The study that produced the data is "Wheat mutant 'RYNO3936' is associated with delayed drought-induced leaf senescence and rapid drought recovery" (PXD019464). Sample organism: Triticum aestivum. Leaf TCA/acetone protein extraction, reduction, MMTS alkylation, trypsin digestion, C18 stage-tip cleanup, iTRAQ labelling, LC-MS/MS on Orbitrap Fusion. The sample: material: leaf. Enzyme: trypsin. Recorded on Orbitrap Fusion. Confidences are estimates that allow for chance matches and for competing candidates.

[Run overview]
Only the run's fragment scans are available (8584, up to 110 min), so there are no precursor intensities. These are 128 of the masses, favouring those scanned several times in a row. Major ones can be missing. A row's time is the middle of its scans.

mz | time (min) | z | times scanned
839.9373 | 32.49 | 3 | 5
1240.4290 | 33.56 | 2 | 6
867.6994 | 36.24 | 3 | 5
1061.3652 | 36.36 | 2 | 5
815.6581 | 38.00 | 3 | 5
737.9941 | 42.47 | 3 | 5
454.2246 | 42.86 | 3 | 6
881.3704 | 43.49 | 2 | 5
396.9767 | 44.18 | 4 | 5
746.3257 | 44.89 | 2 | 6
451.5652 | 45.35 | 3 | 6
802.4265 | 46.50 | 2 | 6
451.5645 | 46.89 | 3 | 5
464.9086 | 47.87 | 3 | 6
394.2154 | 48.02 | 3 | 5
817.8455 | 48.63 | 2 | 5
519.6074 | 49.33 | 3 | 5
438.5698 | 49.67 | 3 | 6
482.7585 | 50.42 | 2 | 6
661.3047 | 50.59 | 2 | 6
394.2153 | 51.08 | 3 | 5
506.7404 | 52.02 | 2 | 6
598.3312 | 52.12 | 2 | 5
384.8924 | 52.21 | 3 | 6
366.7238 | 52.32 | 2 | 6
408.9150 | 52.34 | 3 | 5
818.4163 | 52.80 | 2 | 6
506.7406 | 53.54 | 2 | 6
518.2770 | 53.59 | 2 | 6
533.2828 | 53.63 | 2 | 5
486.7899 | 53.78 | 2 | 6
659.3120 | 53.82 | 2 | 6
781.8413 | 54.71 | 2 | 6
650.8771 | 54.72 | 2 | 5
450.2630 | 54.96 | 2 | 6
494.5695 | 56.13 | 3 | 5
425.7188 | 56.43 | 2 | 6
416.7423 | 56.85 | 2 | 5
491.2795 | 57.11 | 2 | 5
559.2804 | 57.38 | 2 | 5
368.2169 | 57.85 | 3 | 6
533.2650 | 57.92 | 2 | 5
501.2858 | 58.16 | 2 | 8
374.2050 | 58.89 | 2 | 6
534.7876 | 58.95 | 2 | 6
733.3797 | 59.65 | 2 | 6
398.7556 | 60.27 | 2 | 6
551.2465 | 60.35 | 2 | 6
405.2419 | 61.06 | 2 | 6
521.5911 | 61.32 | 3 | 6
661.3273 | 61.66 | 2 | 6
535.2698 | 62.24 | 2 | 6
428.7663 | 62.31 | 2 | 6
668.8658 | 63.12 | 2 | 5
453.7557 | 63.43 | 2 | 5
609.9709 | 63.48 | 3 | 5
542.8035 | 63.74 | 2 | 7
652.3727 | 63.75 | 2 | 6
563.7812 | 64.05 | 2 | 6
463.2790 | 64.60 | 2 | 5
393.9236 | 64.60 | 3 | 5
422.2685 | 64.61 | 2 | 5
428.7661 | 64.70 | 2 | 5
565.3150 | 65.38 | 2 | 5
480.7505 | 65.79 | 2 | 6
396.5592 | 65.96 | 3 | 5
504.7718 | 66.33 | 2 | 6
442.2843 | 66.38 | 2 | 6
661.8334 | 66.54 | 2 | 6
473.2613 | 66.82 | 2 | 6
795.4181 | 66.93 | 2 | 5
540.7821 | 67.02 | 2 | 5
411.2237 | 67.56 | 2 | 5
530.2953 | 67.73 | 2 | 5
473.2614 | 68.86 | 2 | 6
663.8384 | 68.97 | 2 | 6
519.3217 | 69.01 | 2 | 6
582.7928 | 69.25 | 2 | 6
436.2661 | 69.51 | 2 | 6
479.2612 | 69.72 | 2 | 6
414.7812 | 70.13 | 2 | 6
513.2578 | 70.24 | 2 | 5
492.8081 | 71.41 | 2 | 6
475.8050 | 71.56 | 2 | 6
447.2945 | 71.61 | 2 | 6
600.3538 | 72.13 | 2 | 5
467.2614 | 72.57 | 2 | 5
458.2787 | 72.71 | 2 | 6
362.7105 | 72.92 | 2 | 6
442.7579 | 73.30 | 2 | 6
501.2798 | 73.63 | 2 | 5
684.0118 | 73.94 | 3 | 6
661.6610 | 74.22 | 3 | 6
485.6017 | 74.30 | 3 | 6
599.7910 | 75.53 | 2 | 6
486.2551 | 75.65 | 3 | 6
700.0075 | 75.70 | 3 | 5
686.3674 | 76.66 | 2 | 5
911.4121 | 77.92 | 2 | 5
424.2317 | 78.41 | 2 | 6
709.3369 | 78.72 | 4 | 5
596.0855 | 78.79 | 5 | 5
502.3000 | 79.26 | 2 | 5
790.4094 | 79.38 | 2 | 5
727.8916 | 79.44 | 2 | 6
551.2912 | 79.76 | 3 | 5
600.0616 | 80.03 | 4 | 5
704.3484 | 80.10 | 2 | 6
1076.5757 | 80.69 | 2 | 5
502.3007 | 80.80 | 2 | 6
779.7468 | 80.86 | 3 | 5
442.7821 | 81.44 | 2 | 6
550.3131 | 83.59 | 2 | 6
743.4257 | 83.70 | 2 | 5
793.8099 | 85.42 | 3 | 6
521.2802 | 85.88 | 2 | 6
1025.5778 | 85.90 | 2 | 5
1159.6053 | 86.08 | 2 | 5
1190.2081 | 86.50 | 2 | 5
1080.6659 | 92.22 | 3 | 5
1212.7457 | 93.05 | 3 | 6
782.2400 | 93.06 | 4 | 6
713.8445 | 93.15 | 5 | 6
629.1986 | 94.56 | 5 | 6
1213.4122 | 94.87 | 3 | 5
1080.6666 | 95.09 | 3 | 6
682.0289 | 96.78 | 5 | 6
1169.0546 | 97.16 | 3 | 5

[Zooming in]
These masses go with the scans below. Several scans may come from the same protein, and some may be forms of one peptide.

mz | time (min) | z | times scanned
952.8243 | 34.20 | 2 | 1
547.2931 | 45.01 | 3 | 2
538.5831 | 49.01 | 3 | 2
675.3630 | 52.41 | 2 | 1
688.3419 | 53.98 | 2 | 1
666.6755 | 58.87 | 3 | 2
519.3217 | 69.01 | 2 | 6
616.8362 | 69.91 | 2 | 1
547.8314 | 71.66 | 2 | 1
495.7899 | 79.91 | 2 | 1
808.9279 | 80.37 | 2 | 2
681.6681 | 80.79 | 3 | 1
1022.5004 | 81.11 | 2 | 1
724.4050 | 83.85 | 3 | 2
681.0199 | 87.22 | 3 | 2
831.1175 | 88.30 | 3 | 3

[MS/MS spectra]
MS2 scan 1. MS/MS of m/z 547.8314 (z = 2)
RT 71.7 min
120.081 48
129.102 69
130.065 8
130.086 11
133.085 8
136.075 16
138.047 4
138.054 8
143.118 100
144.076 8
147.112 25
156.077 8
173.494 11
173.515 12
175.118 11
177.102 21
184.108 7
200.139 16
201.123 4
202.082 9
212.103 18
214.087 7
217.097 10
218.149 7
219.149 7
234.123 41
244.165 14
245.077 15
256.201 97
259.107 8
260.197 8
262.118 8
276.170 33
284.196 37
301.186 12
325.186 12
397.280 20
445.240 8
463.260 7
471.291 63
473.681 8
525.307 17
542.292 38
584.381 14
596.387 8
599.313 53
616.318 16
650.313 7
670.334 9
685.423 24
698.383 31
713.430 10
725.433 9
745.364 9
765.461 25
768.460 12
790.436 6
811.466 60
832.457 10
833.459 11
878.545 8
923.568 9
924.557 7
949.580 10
Candidates, best first:
* (cam)-IILVGPPGSGK | 0.80
From: adenylate kinase (CFC21_064986, A0A9R1H3N3), if the peptide is right
Peak assignments:
143.118: a1
256.201: a2
129.102: y1-H2O
811.466: y9
599.313: y7
542.292: y6
284.196: b2
698.383: y8
147.112: y1
397.280: b3
130.086: y1-NH3
202.082: int. GSG
445.240: y5
924.557: y10

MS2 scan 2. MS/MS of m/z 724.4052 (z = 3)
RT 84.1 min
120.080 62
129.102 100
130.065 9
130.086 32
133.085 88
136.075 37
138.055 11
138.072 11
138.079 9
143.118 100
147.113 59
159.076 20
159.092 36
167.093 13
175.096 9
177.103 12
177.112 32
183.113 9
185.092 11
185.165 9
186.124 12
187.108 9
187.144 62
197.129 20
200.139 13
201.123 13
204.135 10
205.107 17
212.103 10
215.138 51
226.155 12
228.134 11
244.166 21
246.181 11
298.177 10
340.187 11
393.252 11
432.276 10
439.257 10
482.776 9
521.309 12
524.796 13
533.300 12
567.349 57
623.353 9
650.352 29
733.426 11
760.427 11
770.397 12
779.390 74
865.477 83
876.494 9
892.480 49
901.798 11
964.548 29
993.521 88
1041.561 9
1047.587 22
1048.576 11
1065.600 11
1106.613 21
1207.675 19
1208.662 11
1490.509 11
Candidates, best first:
* KPIEVPSNVTLTLEEQFVK | 0.99
From: Large ribosomal subunit protein uL6c (CFC21_061659, A0A9R1GU71)
Peak assignments:
129.102: y1-H2O
993.521: y8
865.477: b8
779.390: y6
120.080: imm. F
187.144: int. TL-CO
147.113: y1
567.349: b5
215.138: int. TL
892.480: y7
130.086: y1-NH3
650.352: y5
964.548: b9
1047.587: b10-H2O
1106.613: y9
197.129: y3 2+
201.123: int. VT
533.300: b10 2+
521.309: y4
226.155: b2
246.181: y2
185.092: int. PS
1048.576: b10-NH3
733.426: b7-H2O
1065.600: b10
340.187: int. PIE
393.252: y3
439.257: int. PIEV
482.776: b9 2+
183.113: int. VT-H2O

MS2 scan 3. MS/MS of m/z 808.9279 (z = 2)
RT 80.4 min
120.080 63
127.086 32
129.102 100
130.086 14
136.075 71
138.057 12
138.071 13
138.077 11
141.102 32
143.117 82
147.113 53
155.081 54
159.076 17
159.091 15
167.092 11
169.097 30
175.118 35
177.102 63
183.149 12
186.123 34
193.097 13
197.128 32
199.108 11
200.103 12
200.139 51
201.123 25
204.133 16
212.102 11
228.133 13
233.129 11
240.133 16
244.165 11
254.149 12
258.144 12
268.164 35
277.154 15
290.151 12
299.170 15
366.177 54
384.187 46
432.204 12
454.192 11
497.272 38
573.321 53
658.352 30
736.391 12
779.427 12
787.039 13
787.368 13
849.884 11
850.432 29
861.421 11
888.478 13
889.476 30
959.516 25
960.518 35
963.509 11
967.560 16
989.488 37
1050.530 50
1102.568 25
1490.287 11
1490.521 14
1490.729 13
Candidates, best first:
* GPLGELSLNYPTEVK | 0.95
From: Large ribosomal subunit protein uL6c (CFC21_061659, A0A9R1GU71)
Peak assignments:
129.102: y1-H2O
136.075: imm. Y
155.081: b2
573.321: y5
147.113: y1
1050.530: y9
268.164: b3
127.086: a2
850.432: y7
130.086: y1-NH3
736.391: y6
963.509: y8

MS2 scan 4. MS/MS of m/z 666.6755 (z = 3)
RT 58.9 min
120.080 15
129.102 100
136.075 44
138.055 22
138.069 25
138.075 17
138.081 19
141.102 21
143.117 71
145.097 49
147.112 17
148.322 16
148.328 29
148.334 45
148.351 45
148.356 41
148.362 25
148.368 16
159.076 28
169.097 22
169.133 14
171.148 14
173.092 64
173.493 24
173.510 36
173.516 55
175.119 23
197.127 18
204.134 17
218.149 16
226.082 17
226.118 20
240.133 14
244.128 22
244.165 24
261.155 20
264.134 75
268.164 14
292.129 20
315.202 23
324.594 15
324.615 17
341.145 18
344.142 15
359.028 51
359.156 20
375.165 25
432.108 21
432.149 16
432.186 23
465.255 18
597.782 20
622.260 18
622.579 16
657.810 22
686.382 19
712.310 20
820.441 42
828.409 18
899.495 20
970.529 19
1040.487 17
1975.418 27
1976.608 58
Candidates, best first:
* ATADPVAETTAAAAAGDAKPAK | 0.90
From: H15 domain-containing protein (CFC21_074065, A0A9R1KVW3)
Peak assignments:
129.102: y1-H2O
173.092: b2
145.097: a2
820.441: y18 2+
315.202: y3
244.128: b3
226.118: b3-H2O
899.495: y10
359.156: b4
686.382: y7
970.529: y11
341.145: b4-H2O
147.112: y1
218.149: y2

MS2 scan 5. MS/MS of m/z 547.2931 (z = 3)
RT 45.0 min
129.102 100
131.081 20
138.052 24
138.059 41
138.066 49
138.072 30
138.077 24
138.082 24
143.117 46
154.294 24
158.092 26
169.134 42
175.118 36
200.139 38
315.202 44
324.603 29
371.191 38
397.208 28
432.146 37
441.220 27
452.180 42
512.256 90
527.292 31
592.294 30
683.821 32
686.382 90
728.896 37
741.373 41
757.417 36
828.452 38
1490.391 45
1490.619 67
Candidates, best first:
* PVAETTAAAAAGDAKPAK | 0.90
From: H15 domain-containing protein (CFC21_074065, A0A9R1KVW3)
Peak assignments:
129.102: y1-H2O
686.382: y7
315.202: y3
169.134: a2
741.373: b8
828.452: y9
200.139: y2-H2O
757.417: y8
397.208: b4

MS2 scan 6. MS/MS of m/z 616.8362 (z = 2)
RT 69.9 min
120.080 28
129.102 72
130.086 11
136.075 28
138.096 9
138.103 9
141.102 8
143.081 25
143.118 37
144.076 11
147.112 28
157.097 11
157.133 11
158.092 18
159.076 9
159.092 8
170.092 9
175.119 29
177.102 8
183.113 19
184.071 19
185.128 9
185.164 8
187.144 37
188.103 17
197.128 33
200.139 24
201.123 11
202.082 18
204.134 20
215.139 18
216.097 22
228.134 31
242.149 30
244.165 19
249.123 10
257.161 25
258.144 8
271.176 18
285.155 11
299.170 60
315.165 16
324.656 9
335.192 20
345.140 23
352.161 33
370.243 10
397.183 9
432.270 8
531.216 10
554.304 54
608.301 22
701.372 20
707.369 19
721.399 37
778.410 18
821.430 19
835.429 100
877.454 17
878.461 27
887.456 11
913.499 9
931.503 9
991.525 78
Candidates, best first:
* AAVGVGAVSWSTK | 0.99
From: Pathogenesis-related protein 1-3 (PR-1.1, O82714)
Peak assignments:
835.429: y8
991.525: y10
129.102: y1-H2O
299.170: b4
228.134: int. AVG
242.149: b3
147.112: y1
143.081: b2
608.301: y5
335.192: y3
707.369: y6
778.410: y7
271.176: a4
315.165: int. GAVS
130.086: y1-NH3
285.155: int. GVGA
258.144: int. AVS
159.092: imm. W

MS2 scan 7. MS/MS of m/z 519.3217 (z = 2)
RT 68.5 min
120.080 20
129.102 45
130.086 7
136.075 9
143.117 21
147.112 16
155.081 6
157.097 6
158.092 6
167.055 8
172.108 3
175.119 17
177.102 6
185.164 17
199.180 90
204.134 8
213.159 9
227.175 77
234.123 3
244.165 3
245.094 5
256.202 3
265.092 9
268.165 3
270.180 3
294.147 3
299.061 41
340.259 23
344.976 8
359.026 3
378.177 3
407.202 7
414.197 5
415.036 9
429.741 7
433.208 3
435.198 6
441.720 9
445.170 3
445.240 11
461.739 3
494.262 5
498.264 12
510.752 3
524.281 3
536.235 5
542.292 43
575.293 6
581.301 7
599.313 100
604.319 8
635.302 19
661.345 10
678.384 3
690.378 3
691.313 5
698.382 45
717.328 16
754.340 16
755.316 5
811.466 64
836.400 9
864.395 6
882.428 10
Candidates, best first:
* IILVGPPGSGK | 0.99
From: adenylate kinase (CFC21_064986, A0A9R1H3N3)
Peak assignments:
599.313: y7
199.180: a2
227.175: b2
811.466: y9
698.382: y8
129.102: y1-H2O
542.292: y6
340.259: b3
185.164: int. LV-CO
147.112: y1
445.240: y5
213.159: int. LV
204.134: y2
581.301: y7-H2O
130.086: y1-NH3
155.081: int. GP
157.097: int. VG
524.281: y6-H2O
270.180: int. LVG
Further peaks fit a co-eluting peptide: KEYDVPM(ox)AISLM(ox)K, 3+, precursor 519.59. Ions: y2 294.147, y4 494.262, b4 536.235, b5 635.302, y6 678.384

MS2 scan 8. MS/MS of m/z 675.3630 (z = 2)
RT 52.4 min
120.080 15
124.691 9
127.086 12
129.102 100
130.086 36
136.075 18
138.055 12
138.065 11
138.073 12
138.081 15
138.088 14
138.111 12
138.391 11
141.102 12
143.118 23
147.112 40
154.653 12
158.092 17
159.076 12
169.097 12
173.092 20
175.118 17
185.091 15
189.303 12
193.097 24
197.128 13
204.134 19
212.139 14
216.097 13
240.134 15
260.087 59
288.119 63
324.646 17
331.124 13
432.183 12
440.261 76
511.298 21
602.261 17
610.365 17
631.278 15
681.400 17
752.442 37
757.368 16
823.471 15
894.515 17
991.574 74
Candidates, best first:
* TADAPAAAAVAPPAR | 0.99
From: Eukaryotic translation initiation factor 3 subunit A (CFC21_033500, A0A9R1JKG7)
Peak assignments:
440.261: y4
991.574: y11
288.119: b3
752.442: y8
511.298: y5
173.092: b2
681.400: y7
158.092: y1-NH3
175.118: y1
610.365: y6
894.515: y10
240.134: int. APA
823.471: y9

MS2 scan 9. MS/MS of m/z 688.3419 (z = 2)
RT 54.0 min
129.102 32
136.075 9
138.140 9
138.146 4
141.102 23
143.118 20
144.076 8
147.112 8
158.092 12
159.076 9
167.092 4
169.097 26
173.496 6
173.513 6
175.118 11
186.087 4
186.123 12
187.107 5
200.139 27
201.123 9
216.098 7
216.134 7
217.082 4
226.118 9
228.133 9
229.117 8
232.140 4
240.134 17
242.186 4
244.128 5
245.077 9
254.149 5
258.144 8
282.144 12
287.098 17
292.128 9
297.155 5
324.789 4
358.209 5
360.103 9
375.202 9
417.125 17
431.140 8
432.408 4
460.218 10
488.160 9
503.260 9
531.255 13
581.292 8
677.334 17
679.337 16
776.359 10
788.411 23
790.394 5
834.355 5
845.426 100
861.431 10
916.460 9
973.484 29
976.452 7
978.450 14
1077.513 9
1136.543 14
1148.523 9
Candidates, best first:
* APAYGAPAPAYGGGR | 0.99
From: PH domain-containing protein (CFC21_034013, A0A9R1F290)
Peak assignments:
845.426: y9
973.484: y11
169.097: b2
141.102: a2
240.134: b3
677.334: y7
679.337: prec-H2O 2+
1136.543: y12
531.255: b6
158.092: y1-NH3
175.118: y1
460.218: b5
916.460: y10
136.075: imm. Y
226.118: int. GAP
503.260: a6
292.128: int. AYG
297.155: int. GAPA
232.140: y2

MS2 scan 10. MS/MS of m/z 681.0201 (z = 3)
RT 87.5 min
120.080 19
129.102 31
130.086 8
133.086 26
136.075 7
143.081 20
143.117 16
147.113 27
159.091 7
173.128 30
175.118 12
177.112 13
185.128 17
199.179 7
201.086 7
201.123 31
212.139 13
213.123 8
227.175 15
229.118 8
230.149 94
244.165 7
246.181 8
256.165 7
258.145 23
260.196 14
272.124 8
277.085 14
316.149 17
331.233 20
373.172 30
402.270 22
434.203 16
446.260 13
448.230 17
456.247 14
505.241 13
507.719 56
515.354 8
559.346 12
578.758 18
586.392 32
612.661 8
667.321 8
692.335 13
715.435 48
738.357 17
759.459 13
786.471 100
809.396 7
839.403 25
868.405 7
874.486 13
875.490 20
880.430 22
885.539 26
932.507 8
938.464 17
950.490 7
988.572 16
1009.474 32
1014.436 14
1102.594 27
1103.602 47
Candidates, best first:
* AAPAHPTYAEM(ox)VAEAIAALK | 0.99
From: H15 domain-containing protein (LOC123105439, A0A3B6KRY8)
Peak assignments:
786.471: y8
715.435: y7
1009.474: b10
586.392: y6
129.102: y1-H2O
147.113: y1
885.539: y9
880.430: b9
402.270: y4
143.081: b2
331.233: y3
578.758: b11 2+
448.230: b5
260.196: y2
505.241: b10 2+
212.139: a3
130.086: y1-NH3
272.124: int. AEA
667.321: int. PAHPTY
515.354: y5
256.165: int. AIA
136.075: imm. Y
809.396: b8

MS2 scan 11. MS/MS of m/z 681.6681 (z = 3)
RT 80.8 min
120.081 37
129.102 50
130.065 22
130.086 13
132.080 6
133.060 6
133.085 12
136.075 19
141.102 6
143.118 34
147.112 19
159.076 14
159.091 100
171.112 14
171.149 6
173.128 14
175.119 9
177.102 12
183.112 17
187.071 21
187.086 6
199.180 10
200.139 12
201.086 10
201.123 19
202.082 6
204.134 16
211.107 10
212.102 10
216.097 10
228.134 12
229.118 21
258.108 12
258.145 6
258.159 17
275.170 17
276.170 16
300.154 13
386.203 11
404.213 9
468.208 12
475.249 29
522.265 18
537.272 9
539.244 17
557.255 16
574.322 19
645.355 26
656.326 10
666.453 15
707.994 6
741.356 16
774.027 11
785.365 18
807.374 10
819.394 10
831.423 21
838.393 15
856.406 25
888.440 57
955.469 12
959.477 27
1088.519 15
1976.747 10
Candidates, best first:
* EVGEAAVEAVEAGGEAVAEAGK | 0.99
From: Uncharacterized protein (CFC21_094545, A0A9R1MWP4)
Peak assignments:
888.440: y10
129.102: y1-H2O
143.118: int. AV-CO
475.249: y5
959.477: y11
645.355: y7
856.406: b9
831.423: y9
187.071: int. GE
229.118: b2
574.322: y6
147.112: y1
201.123: a2
785.365: b8
539.244: b6-H2O
275.170: y3
557.255: b6
204.134: y2
1088.519: y12
838.393: b9-H2O
171.112: int. AV
159.076: int. GE-CO
130.086: y1-NH3
300.154: int. AVE
258.108: int. GEA
468.208: b5-H2O
955.469: b10
386.203: y4-H2O
656.326: b7
201.086: int. EA
211.107: b2-H2O
404.213: y4
258.145: a3

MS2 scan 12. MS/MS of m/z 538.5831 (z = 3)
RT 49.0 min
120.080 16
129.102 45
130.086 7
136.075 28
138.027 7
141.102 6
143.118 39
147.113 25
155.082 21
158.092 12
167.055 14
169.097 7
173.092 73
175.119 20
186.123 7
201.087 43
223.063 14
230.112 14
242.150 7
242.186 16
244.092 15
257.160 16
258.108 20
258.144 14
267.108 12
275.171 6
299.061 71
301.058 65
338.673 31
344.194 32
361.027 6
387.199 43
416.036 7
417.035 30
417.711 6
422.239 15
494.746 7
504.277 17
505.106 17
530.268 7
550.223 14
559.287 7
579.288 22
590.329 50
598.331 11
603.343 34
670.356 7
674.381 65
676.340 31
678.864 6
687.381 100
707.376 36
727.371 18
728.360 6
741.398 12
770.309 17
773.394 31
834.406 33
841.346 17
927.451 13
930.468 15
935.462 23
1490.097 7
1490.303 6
Candidates, best first:
* HEPDAYGAPPPSYGR | 0.99
From: PH domain-containing protein (CFC21_034013, A0A9R1F290)
Peak assignments:
387.199: y7 2+
338.673: y6 2+
773.394: y7
676.340: y6
136.075: imm. Y
579.288: y5
175.119: y1
770.309: b7
841.346: b8
550.223: b5
267.108: b2
158.092: y1-NH3

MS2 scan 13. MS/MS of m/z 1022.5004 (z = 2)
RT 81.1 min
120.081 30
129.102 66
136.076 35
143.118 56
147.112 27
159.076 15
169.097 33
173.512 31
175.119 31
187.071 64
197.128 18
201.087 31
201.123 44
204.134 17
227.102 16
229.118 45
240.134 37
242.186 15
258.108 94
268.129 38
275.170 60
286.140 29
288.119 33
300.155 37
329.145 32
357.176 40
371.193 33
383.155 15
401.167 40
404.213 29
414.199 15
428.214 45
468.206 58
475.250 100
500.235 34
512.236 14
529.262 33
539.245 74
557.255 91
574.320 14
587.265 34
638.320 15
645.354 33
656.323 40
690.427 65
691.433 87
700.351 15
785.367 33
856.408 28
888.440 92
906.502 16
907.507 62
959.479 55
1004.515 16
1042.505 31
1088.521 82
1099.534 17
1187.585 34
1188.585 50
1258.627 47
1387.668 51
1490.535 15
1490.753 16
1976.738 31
Candidates, best first:
* EVGEAAVEAVEAGGEAVAEAGK via the M+1 peak | 0.99
From: Uncharacterized protein (CFC21_094545, A0A9R1MWP4)
Peak assignments:
475.250: y5
258.108: int. GEA
888.440: y10
557.255: b6
1088.521: y12
539.245: b6-H2O
129.102: y1-H2O
187.071: int. GE
275.170: y3
468.206: b5-H2O
959.479: y11
1387.668: y15
1188.585: y13 iso1
1258.627: y14
229.118: b2
201.123: a2
357.176: int. VGEA
656.323: b7
268.129: b3-H2O
300.155: int. AVE
1187.585: y13
645.354: y7
785.367: b8
371.193: int. EAAV
529.262: a6
329.145: int. GEAA
201.087: int. EA
404.213: y4
286.140: b3
856.408: b9
147.112: y1
204.134: y2
159.076: int. GE-CO
638.320: b7-H2O
574.320: y6

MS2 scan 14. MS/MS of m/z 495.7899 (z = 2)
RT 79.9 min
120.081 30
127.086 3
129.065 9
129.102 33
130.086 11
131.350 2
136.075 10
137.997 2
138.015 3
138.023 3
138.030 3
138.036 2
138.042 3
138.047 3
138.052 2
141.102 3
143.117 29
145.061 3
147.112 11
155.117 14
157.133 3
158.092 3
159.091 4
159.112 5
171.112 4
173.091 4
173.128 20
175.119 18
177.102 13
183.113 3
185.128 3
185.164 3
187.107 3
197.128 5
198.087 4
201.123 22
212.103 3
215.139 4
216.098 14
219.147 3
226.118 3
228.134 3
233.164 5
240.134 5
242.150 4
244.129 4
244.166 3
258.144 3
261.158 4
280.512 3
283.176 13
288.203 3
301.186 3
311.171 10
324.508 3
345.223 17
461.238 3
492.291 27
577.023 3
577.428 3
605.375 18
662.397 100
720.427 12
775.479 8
Candidates, best first:
* AGSIGLFGIR | 0.99
From: Uncharacterized protein (CFC21_094545, A0A9R1MWP4)
Peak assignments:
662.397: y6
120.081: imm. F
143.117: int. IG-CO
492.291: y4
201.123: int. SI
173.128: int. SI-CO
175.119: y1
605.375: y5
345.223: y3
216.098: b3
311.171: b4-H2O
129.065: b2
775.479: y7
233.164: int. LF-CO
240.134: int. GSI-H2O
198.087: b3-H2O
171.112: int. IG
261.158: int. LF
258.144: int. GSI
183.113: int. SI-H2O
145.061: int. GS
158.092: y1-NH3
288.203: y2

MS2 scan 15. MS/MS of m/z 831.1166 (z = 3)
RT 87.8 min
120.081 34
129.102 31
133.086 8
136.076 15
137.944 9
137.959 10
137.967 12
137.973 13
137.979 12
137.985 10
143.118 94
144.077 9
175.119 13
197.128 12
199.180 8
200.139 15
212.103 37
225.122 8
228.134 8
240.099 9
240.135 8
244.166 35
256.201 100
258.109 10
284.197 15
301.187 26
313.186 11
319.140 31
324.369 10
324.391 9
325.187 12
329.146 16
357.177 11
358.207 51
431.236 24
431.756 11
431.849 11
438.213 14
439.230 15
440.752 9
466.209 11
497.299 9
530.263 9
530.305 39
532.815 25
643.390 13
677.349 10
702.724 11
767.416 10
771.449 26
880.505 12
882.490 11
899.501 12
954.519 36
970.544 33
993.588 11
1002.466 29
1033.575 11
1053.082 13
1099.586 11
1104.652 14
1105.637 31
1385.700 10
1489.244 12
Candidates, best first:
* RPSGIQQLLAAEQEAQQIVNAAR | 0.99
From: V-type proton ATPase subunit G (CAMPLR22A2D_LOCUS4361, A0A9R1JHY9)
Peak assignments:
530.305: y5
970.544: y9
771.449: y7
532.815: b10 2+
431.236: y4
329.146: int. AEQ
175.119: y1
643.390: y6
899.501: y8
880.505: b8
1099.586: y10
993.588: b9
767.416: b7
440.752: b8 2+
497.299: b9 2+

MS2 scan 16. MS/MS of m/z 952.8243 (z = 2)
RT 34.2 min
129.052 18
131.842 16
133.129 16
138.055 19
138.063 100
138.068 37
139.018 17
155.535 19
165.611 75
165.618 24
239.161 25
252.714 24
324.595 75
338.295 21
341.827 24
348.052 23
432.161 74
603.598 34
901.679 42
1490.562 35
Candidates, best first: unassigned

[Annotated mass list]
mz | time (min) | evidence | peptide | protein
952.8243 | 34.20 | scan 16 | no label | -
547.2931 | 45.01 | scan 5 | PVAETTAAAAAGDAKPAK | H15 domain-containing protein (A0A9R1KVW3)
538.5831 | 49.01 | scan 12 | HEPDAYGAPPPSYGR | PH domain-containing protein (A0A9R1F290)
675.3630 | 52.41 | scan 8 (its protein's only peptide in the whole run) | TADAPAAAAVAPPAR | Eukaryotic translation initiation factor 3 subunit A (A0A9R1JKG7) (rests on one peptide)
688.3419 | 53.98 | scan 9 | APAYGAPAPAYGGGR | PH domain-containing protein (A0A9R1F290)
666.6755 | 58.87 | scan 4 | ATADPVAETTAAAAAGDAKPAK | H15 domain-containing protein (A0A9R1KVW3)
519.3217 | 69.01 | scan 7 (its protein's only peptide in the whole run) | IILVGPPGSGK | adenylate kinase (A0A9R1H3N3) (rests on one peptide)
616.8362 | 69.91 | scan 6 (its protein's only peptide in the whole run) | AAVGVGAVSWSTK | PR-1.1 (rests on one peptide)
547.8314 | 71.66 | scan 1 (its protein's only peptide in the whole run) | (cam)-IILVGPPGSGK (uncertain) | adenylate kinase (A0A9R1H3N3), if the peptide is right (rests on one peptide)
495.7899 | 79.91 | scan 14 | AGSIGLFGIR | Uncharacterized protein (A0A9R1MWP4)
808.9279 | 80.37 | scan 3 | GPLGELSLNYPTEVK | Large ribosomal subunit protein uL6c (A0A9R1GU71)
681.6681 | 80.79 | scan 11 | EVGEAAVEAVEAGGEAVAEAGK | Uncharacterized protein (A0A9R1MWP4)
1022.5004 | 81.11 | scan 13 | EVGEAAVEAVEAGGEAVAEAGK via the M+1 peak | Uncharacterized protein (A0A9R1MWP4)
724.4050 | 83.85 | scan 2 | KPIEVPSNVTLTLEEQFVK | Large ribosomal subunit protein uL6c (A0A9R1GU71)
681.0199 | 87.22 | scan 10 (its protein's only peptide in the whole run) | AAPAHPTYAEM(ox)VAEAIAALK | H15 domain-containing protein (A0A3B6KRY8) (rests on one peptide)
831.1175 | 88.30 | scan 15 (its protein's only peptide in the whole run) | RPSGIQQLLAAEQEAQQIVNAAR | V-type proton ATPase subunit G (A0A9R1JHY9) (rests on one peptide)

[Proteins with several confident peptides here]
- Scans 2 and 3: 2 peptides of Large ribosomal subunit protein uL6c (CFC21_061659, A0A9R1GU71). These scans cover residues 52-70 and 73-87 of its 226 residues.
- Scans 4 and 5: 2 peptides of H15 domain-containing protein (CFC21_074065, A0A9R1KVW3). These scans cover residues 17-38 of its 290 residues.
- Scans 9 and 12: 2 peptides of PH domain-containing protein (CFC21_034013, A0A9R1F290). These scans cover residues 30-44 and 88-102 of its 362 residues.
- Scans 11, 13 and 14: 2 peptides of Uncharacterized protein (CFC21_094545, A0A9R1MWP4). These scans cover residues 61-70 and 82-103 of its 152 residues.